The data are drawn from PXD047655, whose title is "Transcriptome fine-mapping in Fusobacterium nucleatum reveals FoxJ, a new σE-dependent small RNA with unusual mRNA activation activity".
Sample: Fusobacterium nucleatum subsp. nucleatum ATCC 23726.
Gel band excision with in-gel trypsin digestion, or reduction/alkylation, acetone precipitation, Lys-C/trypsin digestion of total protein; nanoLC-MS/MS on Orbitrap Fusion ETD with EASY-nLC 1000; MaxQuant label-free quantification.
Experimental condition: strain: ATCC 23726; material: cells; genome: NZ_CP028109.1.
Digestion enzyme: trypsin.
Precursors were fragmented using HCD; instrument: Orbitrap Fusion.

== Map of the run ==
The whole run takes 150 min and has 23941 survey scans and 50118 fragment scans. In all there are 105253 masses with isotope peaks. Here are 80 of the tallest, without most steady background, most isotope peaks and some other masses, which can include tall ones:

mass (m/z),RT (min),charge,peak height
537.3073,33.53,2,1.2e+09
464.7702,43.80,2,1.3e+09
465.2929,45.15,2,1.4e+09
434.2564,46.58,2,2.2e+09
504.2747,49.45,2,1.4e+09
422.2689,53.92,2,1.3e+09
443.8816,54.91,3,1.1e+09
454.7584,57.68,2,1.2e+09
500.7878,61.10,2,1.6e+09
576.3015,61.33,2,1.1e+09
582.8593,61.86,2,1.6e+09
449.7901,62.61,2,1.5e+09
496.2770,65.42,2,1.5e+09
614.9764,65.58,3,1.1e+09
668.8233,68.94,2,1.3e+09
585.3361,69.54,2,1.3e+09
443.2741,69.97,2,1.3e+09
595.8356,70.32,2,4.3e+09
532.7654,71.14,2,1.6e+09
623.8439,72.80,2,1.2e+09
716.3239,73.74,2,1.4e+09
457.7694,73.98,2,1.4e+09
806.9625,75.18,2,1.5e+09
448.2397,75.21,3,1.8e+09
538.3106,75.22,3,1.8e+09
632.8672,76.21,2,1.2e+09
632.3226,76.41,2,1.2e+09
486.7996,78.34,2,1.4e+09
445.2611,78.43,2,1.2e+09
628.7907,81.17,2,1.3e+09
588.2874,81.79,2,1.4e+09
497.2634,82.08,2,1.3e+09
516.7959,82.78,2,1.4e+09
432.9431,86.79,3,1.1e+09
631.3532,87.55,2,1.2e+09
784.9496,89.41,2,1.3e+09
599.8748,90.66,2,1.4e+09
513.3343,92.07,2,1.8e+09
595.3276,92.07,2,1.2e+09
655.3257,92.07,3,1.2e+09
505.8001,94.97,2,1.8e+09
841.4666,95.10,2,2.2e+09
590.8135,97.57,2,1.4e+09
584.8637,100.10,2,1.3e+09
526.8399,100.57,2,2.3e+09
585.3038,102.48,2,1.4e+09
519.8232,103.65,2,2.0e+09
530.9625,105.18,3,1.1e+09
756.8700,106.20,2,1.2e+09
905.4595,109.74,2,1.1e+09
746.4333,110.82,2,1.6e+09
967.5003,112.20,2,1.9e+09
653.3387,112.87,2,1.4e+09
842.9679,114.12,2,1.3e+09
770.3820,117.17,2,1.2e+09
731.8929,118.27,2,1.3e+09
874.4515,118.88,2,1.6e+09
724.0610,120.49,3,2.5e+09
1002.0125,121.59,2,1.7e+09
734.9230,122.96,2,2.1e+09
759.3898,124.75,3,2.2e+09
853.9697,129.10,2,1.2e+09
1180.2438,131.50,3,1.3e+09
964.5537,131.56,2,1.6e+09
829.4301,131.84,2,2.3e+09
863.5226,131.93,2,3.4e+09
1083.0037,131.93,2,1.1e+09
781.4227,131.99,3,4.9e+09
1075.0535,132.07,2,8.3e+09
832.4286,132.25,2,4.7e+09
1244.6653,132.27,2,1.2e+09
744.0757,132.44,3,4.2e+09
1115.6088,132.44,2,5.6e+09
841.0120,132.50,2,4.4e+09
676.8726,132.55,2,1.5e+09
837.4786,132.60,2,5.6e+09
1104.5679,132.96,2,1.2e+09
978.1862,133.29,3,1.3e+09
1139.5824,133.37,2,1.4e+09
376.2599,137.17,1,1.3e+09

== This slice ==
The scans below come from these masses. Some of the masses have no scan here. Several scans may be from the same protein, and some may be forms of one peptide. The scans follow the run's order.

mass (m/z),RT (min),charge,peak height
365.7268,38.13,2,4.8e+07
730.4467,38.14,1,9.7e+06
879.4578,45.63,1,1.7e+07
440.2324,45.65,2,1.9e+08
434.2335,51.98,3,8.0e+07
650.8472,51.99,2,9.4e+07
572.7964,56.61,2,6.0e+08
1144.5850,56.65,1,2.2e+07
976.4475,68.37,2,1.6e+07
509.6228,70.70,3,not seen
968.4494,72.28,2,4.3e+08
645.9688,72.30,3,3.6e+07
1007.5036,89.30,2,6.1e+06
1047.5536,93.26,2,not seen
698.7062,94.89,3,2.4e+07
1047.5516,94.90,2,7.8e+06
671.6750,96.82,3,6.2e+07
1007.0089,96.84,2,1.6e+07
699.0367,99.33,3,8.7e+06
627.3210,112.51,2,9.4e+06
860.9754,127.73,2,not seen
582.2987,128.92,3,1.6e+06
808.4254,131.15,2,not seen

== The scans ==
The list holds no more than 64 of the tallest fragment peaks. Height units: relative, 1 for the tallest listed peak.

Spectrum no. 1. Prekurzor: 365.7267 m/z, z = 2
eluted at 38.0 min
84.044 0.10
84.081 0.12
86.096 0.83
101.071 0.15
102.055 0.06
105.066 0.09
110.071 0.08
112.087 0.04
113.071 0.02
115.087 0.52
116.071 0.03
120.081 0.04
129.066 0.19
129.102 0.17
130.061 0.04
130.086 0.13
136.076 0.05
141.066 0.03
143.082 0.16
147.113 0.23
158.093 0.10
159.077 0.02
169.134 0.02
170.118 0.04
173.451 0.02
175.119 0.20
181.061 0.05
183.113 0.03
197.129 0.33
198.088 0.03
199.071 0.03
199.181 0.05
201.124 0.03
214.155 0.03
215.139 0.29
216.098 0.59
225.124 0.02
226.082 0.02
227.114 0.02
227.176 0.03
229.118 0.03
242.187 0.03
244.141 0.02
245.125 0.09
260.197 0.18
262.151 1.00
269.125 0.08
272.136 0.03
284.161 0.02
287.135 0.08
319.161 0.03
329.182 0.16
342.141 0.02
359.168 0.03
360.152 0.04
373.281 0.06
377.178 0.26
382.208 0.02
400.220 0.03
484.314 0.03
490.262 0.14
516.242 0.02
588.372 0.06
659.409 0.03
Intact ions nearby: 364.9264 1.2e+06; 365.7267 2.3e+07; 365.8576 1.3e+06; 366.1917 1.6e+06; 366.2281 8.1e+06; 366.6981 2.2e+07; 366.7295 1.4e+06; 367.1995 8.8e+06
What it could be:
- AASQILK (confidence 0.98)
Peak assignments:
147.113 y1
260.197 y2
373.281 y3
588.372 y5
659.409 y6
143.082 b2
129.102 y1-H2O
130.086 y1-NH3
242.187 y2-H2O
484.314 y4-NH3
115.087 a2
269.125 ASQ-H2O internal
287.135 ASQ internal
329.182 SQI internal
400.220 ASQI internal
84.044 Imm-Q-NH3
84.081 Imm-K-NH3
86.096 Imm-L/I
101.071 Imm-Q

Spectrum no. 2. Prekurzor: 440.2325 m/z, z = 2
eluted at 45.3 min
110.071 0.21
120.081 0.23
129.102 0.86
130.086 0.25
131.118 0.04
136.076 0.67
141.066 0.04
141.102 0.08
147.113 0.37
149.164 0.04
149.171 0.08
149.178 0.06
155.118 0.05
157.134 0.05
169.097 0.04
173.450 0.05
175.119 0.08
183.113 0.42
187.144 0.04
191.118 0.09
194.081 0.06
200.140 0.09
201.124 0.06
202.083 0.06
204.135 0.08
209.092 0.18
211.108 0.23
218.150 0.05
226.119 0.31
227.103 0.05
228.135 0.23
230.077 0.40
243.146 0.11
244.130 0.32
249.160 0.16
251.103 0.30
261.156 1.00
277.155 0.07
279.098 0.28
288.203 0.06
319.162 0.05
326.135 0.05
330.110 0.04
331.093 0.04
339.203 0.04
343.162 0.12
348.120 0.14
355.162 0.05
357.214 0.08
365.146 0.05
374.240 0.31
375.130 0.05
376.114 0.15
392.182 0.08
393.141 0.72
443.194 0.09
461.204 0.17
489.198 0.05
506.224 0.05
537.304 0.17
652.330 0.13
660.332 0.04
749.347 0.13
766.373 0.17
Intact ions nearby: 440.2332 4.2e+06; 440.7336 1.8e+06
What it could be:
- LNDYINK (confidence 0.99)
Peak assignments:
147.113 y1
261.156 y2
374.240 y3
537.304 y4
652.330 y5
766.373 y6
228.135 b2
343.162 b3
506.224 b4
129.102 y1-H2O
130.086 y1-NH3
243.146 y2-H2O
244.130 y2-NH3
357.214 y3-NH3
749.347 y6-NH3
211.108 b2-NH3
326.135 b3-NH3
489.198 b4-NH3
200.140 a2
202.083 ND-CO internal
230.077 ND internal
249.160 YI-CO internal
251.103 DY-CO internal
277.155 YI internal
279.098 DY internal
392.182 DYI internal
393.141 NDY internal
136.076 Imm-Y

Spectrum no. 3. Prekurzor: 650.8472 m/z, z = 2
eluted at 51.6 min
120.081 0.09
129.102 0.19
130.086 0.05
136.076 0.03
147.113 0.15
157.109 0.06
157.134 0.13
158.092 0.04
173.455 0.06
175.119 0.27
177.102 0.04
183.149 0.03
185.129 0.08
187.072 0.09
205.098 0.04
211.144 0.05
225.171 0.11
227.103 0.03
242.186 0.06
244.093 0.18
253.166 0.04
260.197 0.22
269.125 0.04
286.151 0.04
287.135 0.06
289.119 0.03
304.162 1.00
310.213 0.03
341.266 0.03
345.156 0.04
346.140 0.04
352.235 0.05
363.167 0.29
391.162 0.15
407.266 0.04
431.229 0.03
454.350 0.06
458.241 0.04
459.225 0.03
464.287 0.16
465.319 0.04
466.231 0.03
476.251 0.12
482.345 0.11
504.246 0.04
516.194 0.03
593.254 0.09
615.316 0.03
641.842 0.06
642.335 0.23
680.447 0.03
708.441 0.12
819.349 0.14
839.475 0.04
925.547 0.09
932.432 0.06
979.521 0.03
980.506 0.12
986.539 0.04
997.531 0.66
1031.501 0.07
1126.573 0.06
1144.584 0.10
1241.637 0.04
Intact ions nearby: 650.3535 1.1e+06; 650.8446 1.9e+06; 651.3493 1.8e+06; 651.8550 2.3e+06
What it could be:
- RIVLPESSDER (confidence 0.99)
Peak assignments:
175.119 y1
304.162 y2
593.254 y5
819.349 y7
932.432 y8
1031.501 y9
1144.584 y10
482.345 b4
708.441 b6
997.531 b9
1126.573 b10
157.109 y1-H2O
158.092 y1-NH3
286.151 y2-H2O
287.135 y2-NH3
253.166 b2-NH3
352.235 b3-NH3
465.319 b4-NH3
979.521 b9-H2O
980.506 b9-NH3
341.266 a3
454.350 a4
680.447 a6
641.842 precursor-H2O²⁺
642.335 precursor-NH3²⁺
183.149 LP-CO internal
211.144 LP internal
227.103 PE internal
310.213 VLP internal
516.194 PESSD internal

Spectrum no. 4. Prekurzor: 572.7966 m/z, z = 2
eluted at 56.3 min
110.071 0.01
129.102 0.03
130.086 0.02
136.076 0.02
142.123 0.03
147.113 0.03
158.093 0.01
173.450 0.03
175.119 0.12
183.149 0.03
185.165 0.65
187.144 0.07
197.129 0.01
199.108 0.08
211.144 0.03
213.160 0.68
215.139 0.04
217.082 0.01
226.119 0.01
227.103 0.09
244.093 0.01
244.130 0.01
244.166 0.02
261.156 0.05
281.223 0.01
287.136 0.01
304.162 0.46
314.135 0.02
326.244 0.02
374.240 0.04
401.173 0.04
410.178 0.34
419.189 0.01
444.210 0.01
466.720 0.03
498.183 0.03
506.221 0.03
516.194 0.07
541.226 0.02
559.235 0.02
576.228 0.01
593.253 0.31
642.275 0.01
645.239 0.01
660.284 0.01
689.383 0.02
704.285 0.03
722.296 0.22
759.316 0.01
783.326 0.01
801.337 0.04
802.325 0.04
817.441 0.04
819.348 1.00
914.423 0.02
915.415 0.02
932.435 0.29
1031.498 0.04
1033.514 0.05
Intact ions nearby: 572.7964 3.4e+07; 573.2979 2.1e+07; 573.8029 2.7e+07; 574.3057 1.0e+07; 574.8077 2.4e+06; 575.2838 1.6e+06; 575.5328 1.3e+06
Compared with scan 3, this peptide measures about 156.10 Da lighter. Recurring here: scan 3's y1, y2, y5, y7, y8 and y9. Shifted by that mass: that scan's b4 to 326.244 (b3 here).
What it could be:
- IVLPESSDER (confidence 0.99)
Peak assignments:
175.119 y1
304.162 y2
419.189 y3
506.221 y4
593.253 y5
722.296 y6
819.348 y7
410.178 y7²⁺
932.435 y8
466.720 y8²⁺
1031.498 y9
213.160 b2
326.244 b3
158.093 y1-NH3
287.136 y2-NH3
576.228 y5-NH3
704.285 y6-H2O
801.337 y7-H2O
802.325 y7-NH3
914.423 y8-H2O
915.415 y8-NH3
185.165 a2
183.149 LP-CO internal
199.108 PE-CO internal
211.144 LP internal
217.082 ES internal
227.103 PE internal
314.135 PES internal
516.194 PESSD internal
645.239 PESSDE internal

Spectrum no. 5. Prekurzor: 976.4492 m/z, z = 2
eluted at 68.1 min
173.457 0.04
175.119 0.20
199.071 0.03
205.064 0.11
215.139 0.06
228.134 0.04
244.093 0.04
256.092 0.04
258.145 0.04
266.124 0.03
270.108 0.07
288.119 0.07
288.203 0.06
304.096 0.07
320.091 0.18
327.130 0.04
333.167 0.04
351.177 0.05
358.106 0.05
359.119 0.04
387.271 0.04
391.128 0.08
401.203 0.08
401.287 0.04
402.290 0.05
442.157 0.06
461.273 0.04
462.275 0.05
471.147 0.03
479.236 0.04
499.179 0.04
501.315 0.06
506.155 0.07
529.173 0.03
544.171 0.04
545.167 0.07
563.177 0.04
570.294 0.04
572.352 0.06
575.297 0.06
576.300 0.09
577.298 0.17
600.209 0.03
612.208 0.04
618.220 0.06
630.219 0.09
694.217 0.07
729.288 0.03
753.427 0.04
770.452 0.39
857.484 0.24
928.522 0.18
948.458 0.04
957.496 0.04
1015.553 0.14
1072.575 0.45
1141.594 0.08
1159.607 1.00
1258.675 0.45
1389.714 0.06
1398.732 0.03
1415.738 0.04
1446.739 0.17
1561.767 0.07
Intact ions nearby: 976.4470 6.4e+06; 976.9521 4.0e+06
What it could be:
- M(+15.99)GDADGMVSGSASPTANVLR (confidence 0.99)
Peak assignments:
175.119 y1
288.203 y2
387.271 y3
501.315 y4
572.352 y5
770.452 y7
857.484 y8
928.522 y9
1015.553 y10
1072.575 y11
1159.607 y12
1258.675 y13
1389.714 y14
1446.739 y15
1561.767 y16
205.064 b2
320.091 b3
391.128 b4
506.155 b5
563.177 b6
694.217 b7
753.427 y7-NH3
1141.594 y12-H2O
256.092 b3-CH4SO
327.130 b4-CH4SO
442.157 b5-CH4SO
499.179 b6-CH4SO
545.167 b6-H2O
630.219 b7-CH4SO
729.288 b8-CH4SO
244.093 GDA internal
304.096 DGM internal
359.119 GDAD internal

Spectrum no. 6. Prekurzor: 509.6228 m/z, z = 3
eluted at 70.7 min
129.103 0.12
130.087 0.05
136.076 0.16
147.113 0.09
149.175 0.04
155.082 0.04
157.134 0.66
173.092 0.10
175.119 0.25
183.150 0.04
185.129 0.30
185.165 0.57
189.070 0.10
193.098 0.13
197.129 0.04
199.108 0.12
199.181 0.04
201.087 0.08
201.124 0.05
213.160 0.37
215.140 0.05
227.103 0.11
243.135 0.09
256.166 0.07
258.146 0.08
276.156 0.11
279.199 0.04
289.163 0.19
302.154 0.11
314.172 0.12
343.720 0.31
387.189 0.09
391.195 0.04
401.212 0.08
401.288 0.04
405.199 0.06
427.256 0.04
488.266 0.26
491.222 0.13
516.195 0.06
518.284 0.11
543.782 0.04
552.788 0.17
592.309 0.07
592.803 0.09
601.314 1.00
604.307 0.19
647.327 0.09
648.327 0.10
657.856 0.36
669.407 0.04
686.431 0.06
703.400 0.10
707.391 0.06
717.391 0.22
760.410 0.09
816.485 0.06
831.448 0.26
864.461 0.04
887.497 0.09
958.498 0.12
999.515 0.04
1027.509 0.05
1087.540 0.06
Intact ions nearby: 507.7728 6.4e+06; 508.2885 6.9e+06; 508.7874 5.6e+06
Relative to scan 4, the neutral mass is about 382.27 Da heavier. Shared peaks include scan 4's b2 and y1. Moved by the same mass, divided by the ion's charge: that scan's y2 to 686.431 (y5 here), y7²⁺ to 601.314 (y10²⁺ here), y8²⁺ to 657.856 (y11²⁺ here).
What it could be:
- IVLPESSDERIIR (confidence 0.99)
Peak assignments:
175.119 y1
401.288 y3
279.199 y4²⁺
686.431 y5
343.720 y5²⁺
488.266 y8²⁺
552.788 y9²⁺
601.314 y10²⁺
401.212 y10³⁺
657.856 y11²⁺
707.391 y12²⁺
213.160 b2
669.407 y5-NH3
958.498 y8-NH3
1087.540 y9-NH3
543.782 y9-H2O²⁺
592.309 y10-H2O²⁺
592.803 y10-NH3²⁺
185.165 a2
199.108 PE-CO internal
227.103 PE internal
516.195 PESSD internal
Likely also present: AIALELEEK/2 at m/z 508.29, with y1 147.113, b2 185.129, b3 256.166, y2 276.156, y3 405.199, y4 518.284, y5 647.327, y6 760.410, y7 831.448

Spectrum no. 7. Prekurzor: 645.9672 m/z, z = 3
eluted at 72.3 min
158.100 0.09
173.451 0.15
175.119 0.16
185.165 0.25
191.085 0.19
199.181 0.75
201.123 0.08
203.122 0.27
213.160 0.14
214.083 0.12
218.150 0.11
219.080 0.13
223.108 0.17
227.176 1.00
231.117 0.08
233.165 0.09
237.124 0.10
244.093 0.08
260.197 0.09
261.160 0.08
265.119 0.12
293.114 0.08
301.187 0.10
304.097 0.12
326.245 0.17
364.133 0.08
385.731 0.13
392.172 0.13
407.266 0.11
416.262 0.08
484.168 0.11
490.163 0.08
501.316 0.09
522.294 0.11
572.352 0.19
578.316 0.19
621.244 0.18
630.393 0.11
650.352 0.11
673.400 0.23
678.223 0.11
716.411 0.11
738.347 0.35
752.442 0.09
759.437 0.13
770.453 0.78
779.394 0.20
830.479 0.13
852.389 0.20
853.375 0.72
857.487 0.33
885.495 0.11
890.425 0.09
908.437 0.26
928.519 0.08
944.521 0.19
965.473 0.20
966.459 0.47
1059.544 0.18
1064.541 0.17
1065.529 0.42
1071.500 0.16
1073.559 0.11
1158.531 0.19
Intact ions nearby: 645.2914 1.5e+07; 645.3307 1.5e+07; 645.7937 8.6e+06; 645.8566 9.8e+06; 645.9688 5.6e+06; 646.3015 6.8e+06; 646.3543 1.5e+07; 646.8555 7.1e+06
Compared with scan 5, the neutral mass is about 16.00 Da lighter. Recurring here: that scan's y1, y4, y5, y7, y8 and y9. Shifted by that mass: scan 5's b5 to 490.163, b7 to 678.223.
What it could be:
- MGDADGMVSGSASPTANVLR (confidence 0.99)
Peak assignments:
175.119 y1
501.316 y4
572.352 y5
673.400 y6
770.453 y7
385.731 y7²⁺
857.487 y8
928.519 y9
304.097 b3
490.163 b5
678.223 b7
752.442 y7-H2O
Likely also present: MSYEEQDFIK/2 at m/z 645.29, with b2 219.080, y2 260.197, y3 407.266, y4 522.294, y5 650.352, y6 779.394, y7 908.437, y8 1071.500, y9 1158.531

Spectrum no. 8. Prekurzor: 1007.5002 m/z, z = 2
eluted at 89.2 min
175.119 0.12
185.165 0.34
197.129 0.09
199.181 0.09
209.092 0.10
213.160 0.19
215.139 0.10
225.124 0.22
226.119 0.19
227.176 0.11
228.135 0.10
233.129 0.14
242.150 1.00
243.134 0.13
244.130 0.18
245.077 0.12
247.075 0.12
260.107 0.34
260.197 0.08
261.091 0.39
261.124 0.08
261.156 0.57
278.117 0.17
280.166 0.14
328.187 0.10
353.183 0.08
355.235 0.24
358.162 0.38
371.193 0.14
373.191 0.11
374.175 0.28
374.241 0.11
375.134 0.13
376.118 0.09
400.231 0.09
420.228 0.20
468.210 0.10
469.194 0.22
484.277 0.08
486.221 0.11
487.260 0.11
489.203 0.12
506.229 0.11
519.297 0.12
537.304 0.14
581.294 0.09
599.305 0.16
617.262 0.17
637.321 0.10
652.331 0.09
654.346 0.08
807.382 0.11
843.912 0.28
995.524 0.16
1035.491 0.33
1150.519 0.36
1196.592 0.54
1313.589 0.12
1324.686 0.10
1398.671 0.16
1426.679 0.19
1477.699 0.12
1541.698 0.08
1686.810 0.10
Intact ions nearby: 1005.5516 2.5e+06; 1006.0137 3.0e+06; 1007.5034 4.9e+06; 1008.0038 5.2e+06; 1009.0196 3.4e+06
Compared with scan 2, the neutral mass is about 1134.54 Da heavier. Shared peaks include that scan's y2, y3, y4 and y5. Shifted by that mass: that scan's b3 to 1477.699 (b12 here).
What it could be:
- IVDPYNFERLN(+0.98)DYINK (confidence 0.55)
- IVDPYN(+0.98)FERLNDYINK (confidence 0.30)
The peaks do not settle the modification site.
Peak assignments (best match):
261.156 y2
374.241 y3
537.304 y4
652.331 y5
1686.810 y13
843.912 y13²⁺
213.160 b2
328.187 b3
1477.699 b12
244.130 y2-NH3
519.297 y4-H2O
185.165 a2
506.229 DYIN internal
807.382 PYNFER internal

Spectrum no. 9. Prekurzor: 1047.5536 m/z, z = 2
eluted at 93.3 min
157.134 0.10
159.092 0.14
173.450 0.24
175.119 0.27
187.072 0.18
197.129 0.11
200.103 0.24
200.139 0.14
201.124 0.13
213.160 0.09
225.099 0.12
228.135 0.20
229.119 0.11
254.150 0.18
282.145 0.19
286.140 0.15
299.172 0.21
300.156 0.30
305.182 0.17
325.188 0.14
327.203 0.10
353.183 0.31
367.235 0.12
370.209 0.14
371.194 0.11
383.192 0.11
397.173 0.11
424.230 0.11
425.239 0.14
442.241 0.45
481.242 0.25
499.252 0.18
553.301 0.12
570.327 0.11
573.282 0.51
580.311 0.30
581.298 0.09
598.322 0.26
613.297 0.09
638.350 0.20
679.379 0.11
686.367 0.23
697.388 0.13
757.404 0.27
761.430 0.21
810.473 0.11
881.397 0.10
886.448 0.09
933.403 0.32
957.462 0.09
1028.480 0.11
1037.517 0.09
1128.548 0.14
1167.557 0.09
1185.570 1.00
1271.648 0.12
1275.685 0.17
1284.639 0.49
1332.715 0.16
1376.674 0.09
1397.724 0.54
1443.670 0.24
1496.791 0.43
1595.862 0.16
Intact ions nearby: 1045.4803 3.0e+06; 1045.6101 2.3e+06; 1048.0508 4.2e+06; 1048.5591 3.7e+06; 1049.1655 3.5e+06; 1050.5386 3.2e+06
What it could be:
- EGLAQVVLVGNQEAIMHSAK (confidence 0.99)
Peak assignments:
305.182 y3
442.241 y4
573.282 y5
686.367 y6
757.404 y7
886.448 y8
1128.548 y10
1185.570 y11
1284.639 y12
1397.724 y13
1496.791 y14
1595.862 y15
187.072 b2
300.156 b3
371.194 b4
499.252 b5
598.322 b6
697.388 b7
810.473 b8
200.139 y2-H2O
201.124 y2-NH3
424.230 y4-H2O
1167.557 y11-H2O
282.145 b3-H2O
353.183 b4-H2O
481.242 b5-H2O
580.311 b6-H2O
581.298 b6-NH3
679.379 b7-H2O
570.327 a6
200.103 AQ internal
213.160 VL internal
225.099 HS internal
228.135 QV internal
299.172 AQV internal
327.203 QVV internal
370.209 GLAQ internal

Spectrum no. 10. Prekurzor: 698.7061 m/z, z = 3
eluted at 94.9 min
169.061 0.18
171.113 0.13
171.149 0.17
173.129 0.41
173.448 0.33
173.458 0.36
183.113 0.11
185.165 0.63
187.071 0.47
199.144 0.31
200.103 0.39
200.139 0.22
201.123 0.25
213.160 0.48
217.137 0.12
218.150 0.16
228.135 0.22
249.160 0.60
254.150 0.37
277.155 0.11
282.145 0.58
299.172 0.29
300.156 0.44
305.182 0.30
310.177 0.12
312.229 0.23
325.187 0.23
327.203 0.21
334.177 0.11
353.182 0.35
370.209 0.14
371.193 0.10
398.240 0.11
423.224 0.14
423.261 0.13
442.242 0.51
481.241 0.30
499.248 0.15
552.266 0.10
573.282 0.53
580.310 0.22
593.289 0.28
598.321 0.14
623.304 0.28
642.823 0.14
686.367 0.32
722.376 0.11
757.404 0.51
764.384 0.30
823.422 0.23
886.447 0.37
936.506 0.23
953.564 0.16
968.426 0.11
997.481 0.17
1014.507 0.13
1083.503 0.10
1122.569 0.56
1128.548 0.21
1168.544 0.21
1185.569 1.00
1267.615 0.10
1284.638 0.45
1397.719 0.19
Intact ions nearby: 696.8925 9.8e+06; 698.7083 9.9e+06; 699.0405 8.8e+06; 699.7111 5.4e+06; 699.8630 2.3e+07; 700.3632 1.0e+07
Same neutral mass as scan 9, at another charge, but 2 min later. Shared peaks include scan 9's y5, y6, y7, y8, y10, y11, y12 and y13.
What it could be:
- EGLAQVVLVGNQEAIMHSAK (confidence 0.99)
Peak assignments:
218.150 y2
305.182 y3
442.242 y4
573.282 y5
686.367 y6
757.404 y7
886.447 y8
1014.507 y9
1128.548 y10
1185.569 y11
593.289 y11²⁺
1284.638 y12
642.823 y12²⁺
1397.719 y13
187.071 b2
300.156 b3
371.193 b4
499.248 b5
598.321 b6
200.139 y2-H2O
201.123 y2-NH3
997.481 y9-NH3
1168.544 y11-NH3
1267.615 y12-NH3
169.061 b2-H2O
282.145 b3-H2O
353.182 b4-H2O
481.241 b5-H2O
580.310 b6-H2O
171.113 GL internal
171.149 VV-CO internal
185.165 VL-CO internal
199.144 VV internal
200.103 AQ internal
213.160 VL internal
228.135 QV internal
299.172 AQV internal
312.229 VVL internal
327.203 QVV internal
370.209 GLAQ internal
398.240 AQVV internal

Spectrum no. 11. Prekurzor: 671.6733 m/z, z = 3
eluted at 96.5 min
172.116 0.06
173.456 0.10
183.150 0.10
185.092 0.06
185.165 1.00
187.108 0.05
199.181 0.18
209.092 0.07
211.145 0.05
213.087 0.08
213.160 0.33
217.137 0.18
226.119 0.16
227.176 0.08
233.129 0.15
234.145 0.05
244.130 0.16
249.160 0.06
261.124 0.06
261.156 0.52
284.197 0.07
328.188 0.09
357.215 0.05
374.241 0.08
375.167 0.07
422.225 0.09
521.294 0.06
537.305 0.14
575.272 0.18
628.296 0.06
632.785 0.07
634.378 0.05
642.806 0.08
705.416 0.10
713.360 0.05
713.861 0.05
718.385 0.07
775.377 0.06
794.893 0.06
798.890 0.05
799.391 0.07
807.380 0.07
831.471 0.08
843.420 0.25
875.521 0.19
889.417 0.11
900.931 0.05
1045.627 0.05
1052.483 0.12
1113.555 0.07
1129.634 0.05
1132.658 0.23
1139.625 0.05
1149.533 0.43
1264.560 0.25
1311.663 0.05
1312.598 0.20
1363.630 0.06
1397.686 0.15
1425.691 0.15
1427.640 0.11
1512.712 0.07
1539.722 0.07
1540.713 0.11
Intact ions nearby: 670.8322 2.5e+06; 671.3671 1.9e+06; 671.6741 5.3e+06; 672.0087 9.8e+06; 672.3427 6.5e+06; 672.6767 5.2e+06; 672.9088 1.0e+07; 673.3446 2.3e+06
Compared with scan 2, this peptide measures about 1133.55 Da heavier. Recurring here: that scan's y2, y3 and y4.
What it could be:
- IVDPYNFERLNDYINK (confidence 0.99)
Peak assignments:
261.156 y2
374.241 y3
537.305 y4
1311.663 y10
713.360 y11²⁺
794.893 y12²⁺
843.420 y13²⁺
900.931 y14²⁺
213.160 b2
328.188 b3
244.130 y2-NH3
357.215 y3-NH3
185.165 a2
375.167 PYN internal
807.380 PYNFER internal
713.861 y11²⁺ M+1

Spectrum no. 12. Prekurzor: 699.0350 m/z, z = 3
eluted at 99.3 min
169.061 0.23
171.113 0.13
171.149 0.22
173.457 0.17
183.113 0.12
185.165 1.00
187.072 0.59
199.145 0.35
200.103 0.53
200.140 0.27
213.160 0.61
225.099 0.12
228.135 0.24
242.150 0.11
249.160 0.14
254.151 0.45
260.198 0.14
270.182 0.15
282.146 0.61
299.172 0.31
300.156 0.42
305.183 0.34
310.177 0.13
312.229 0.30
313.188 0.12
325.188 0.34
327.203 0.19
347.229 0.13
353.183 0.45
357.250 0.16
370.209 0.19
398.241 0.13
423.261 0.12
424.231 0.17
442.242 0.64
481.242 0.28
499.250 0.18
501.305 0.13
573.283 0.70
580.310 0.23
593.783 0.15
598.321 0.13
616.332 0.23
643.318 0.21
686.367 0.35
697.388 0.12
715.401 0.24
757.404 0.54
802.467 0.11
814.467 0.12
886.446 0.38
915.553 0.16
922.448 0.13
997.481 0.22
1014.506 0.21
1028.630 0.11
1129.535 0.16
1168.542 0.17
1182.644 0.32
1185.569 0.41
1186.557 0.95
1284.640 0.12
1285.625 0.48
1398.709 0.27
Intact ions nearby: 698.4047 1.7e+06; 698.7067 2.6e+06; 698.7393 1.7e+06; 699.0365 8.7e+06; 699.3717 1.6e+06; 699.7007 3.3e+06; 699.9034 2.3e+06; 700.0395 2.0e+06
Against scan 10, the neutral mass is about 0.99 Da heavier. The peaks in common include that scan's b6, y3, y4, y5, y6, y7, y8 and y9. Moved by the same mass, divided by the ion's charge: scan 10's y10 to 1129.535, y11 to 1186.557, y11²⁺ to 593.783, y12 to 1285.625, y12²⁺ to 643.318.
What it could be:
- EGLAQVVLVGN(+0.98)QEAIMHSAK (confidence 0.99)
Peak assignments:
305.183 y3
442.242 y4
573.283 y5
686.367 y6
757.404 y7
886.446 y8
1014.506 y9
1129.535 y10
1186.557 y11
593.783 y11²⁺
1285.625 y12
643.318 y12²⁺
1398.709 y13
187.072 b2
300.156 b3
499.250 b5
598.321 b6
697.388 b7
200.140 y2-H2O
424.231 y4-H2O
997.481 y9-NH3
1168.542 y11-H2O
169.061 b2-H2O
282.146 b3-H2O
353.183 b4-H2O
481.242 b5-H2O
580.310 b6-H2O
171.113 GL internal
171.149 VV-CO internal
185.165 VL-CO internal
199.145 VV internal
200.103 AQ internal
213.160 VL internal
225.099 HS internal
228.135 QV internal
242.150 GLA internal
270.182 LVG internal
299.172 AQV internal
312.229 VVL internal
313.188 LAQ internal
327.203 QVV internal
370.209 GLAQ internal
398.241 AQVV internal

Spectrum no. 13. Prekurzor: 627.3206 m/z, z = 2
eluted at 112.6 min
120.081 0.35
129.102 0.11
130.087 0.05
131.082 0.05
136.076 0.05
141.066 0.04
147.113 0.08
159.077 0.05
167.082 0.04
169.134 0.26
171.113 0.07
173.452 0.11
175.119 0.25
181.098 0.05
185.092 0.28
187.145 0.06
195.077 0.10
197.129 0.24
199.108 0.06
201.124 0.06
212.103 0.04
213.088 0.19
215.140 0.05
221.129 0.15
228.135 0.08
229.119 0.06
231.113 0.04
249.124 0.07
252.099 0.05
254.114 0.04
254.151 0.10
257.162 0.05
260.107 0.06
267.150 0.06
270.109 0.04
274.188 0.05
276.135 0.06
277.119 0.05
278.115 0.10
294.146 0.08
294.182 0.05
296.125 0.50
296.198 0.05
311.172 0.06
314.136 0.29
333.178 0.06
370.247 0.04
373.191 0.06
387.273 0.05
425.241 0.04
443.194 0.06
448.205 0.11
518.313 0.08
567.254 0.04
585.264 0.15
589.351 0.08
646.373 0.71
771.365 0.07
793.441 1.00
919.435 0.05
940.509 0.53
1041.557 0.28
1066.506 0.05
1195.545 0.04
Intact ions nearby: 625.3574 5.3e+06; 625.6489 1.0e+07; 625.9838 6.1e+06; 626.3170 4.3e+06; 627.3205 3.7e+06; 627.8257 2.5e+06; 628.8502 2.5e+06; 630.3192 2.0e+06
What it could be:
- DPTFFGAMLVR (confidence 0.99)
Peak assignments:
175.119 y1
274.188 y2
387.273 y3
518.313 y4
589.351 y5
646.373 y6
793.441 y7
940.509 y8
1041.557 y9
213.088 b2
314.136 b3
257.162 y2-NH3
370.247 y3-NH3
195.077 b2-H2O
296.125 b3-H2O
443.194 b4-H2O
185.092 a2
171.113 PT-CO internal
181.098 PT-H2O internal
199.108 PT internal
221.129 TF-CO internal
231.113 TF-H2O internal
249.124 TF internal
260.107 GAM internal
276.135 FGA internal
373.191 GAML internal
120.081 Imm-F

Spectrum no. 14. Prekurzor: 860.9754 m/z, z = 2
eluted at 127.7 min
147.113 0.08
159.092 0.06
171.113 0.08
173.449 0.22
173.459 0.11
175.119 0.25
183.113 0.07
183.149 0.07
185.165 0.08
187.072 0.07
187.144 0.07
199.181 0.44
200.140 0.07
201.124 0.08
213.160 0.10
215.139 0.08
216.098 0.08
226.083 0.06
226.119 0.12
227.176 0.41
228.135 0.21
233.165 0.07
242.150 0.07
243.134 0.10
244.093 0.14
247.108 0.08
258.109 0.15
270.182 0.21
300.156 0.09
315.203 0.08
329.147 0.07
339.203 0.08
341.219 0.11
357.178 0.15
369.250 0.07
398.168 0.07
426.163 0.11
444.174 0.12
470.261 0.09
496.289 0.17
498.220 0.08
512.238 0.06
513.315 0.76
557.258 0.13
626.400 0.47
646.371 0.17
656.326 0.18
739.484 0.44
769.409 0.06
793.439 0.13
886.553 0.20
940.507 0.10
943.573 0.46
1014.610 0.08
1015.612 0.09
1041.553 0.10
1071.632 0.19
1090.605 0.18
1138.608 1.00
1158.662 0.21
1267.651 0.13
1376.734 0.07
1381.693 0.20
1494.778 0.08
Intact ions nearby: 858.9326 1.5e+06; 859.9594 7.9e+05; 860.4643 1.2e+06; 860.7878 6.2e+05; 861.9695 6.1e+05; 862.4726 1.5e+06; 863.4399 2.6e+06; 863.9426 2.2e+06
What it could be: no reliable match

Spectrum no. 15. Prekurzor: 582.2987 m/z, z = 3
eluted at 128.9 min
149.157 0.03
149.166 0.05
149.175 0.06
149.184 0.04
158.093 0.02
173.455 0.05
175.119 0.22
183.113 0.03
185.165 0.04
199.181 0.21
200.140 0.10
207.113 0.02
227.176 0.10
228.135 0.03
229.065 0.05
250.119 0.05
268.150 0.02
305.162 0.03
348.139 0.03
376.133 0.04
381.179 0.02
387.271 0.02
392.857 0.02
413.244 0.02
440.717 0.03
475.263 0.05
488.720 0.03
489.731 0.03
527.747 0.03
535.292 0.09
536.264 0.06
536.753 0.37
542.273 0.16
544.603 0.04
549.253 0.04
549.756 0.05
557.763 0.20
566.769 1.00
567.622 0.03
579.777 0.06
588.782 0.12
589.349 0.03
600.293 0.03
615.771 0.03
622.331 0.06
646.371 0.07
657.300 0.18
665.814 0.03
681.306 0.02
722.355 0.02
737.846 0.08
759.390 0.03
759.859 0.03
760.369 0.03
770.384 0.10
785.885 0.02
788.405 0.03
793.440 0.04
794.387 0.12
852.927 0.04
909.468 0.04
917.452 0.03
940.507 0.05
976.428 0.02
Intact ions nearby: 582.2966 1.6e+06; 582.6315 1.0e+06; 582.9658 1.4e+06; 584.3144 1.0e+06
Compared with scan 13, the neutral mass is about 491.25 Da heavier. Shared peaks include scan 13's y1, y3, y5, y6, y7 and y8.
What it could be:
- ILLNDPTFFGAMLVR and a calcium ion in place of two protons (+37.947 Da), position not fixed by the fragments (confidence 0.90)
Peak assignments:
175.119 y1
387.271 y3
589.349 y5
646.371 y6
793.440 y7
940.507 y8
759.859 y13²⁺
544.603 y14³⁺
227.176 b2
158.093 y1-NH3
199.181 a2

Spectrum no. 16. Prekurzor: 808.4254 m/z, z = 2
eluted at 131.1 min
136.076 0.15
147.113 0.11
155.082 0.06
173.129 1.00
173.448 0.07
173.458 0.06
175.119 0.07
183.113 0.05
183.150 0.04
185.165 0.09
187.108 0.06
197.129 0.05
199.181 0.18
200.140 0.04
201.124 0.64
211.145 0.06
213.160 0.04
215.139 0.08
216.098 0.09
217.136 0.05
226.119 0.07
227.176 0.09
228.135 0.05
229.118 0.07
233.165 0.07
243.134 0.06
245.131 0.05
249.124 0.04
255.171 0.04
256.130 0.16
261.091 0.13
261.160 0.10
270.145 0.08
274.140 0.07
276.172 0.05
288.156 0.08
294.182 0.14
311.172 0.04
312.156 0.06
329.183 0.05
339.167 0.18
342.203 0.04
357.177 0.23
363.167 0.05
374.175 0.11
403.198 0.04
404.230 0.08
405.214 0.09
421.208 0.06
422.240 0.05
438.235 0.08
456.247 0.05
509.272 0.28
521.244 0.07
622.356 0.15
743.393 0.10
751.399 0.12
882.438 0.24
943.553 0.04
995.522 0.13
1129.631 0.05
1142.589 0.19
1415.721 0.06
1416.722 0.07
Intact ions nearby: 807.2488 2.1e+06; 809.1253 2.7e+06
What it could be:
- TVSSVFIMELSQFK (confidence 0.99)
Peak assignments:
147.113 y1
294.182 y2
422.240 y3
509.272 y4
622.356 y5
751.399 y6
882.438 y7
995.522 y8
1142.589 y9
1415.721 y12
201.124 b2
288.156 b3
276.172 y2-H2O
404.230 y3-H2O
405.214 y3-NH3
183.113 b2-H2O
270.145 b3-H2O
357.177 b4-H2O
456.247 b5-H2O
173.129 a2
187.108 VS internal
215.139 EL-CO internal
216.098 SQ internal
217.136 IM-CO internal
233.165 FI-CO internal
243.134 EL internal
245.131 IM internal
256.130 VSS-H2O internal
261.091 ME internal
261.160 FI internal
274.140 VSS internal
311.172 LSQ-H2O internal
329.183 LSQ internal
363.167 SQF internal
374.175 IME internal
421.208 SSVF internal
521.244 FIME internal
1416.722 y12 M+1

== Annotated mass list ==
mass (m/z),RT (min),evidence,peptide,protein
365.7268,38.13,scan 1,AASQILK,pta
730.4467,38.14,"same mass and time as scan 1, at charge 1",AASQILK,pta
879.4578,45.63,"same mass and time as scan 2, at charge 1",LNDYINK,pta
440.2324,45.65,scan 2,LNDYINK,pta
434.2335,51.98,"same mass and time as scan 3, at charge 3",RIVLPESSDER,pta
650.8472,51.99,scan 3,RIVLPESSDER,pta
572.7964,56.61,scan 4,IVLPESSDER,pta
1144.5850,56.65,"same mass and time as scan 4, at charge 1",IVLPESSDER,pta
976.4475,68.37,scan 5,M(+15.99)GDADGMVSGSASPTANVLR,pta
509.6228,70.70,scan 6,IVLPESSDERIIR,pta
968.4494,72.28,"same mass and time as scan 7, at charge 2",MGDADGMVSGSASPTANVLR,pta
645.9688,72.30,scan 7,MGDADGMVSGSASPTANVLR,pta
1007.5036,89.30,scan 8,IVDPYNFERLN(+0.98)DYINK (site uncertain),pta
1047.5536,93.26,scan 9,EGLAQVVLVGNQEAIMHSAK,pta
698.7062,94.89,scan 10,EGLAQVVLVGNQEAIMHSAK,pta
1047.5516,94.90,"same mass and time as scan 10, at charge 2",EGLAQVVLVGNQEAIMHSAK,pta
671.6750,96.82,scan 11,IVDPYNFERLNDYINK,pta
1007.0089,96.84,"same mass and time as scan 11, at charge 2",IVDPYNFERLNDYINK,pta
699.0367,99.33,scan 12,EGLAQVVLVGN(+0.98)QEAIMHSAK,pta
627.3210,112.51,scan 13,DPTFFGAMLVR,pta
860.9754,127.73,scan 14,no label,-
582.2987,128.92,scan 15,"ILLNDPTFFGAMLVR and a calcium ion in place of two protons (+37.947 Da), position not fixed by the fragments",pta
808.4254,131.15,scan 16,TVSSVFIMELSQFK,pta

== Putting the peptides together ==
- Scans 1, 2, 3, 4, 5, 6, 7, 8, 9, 10, 11, 12, 13, 15 and 16: 11 peptides of Phosphate acetyltransferase (pta, D5RD20). These scans cover residues 17-57, 68-83, 101-135 and 149-162 of its 334 residues.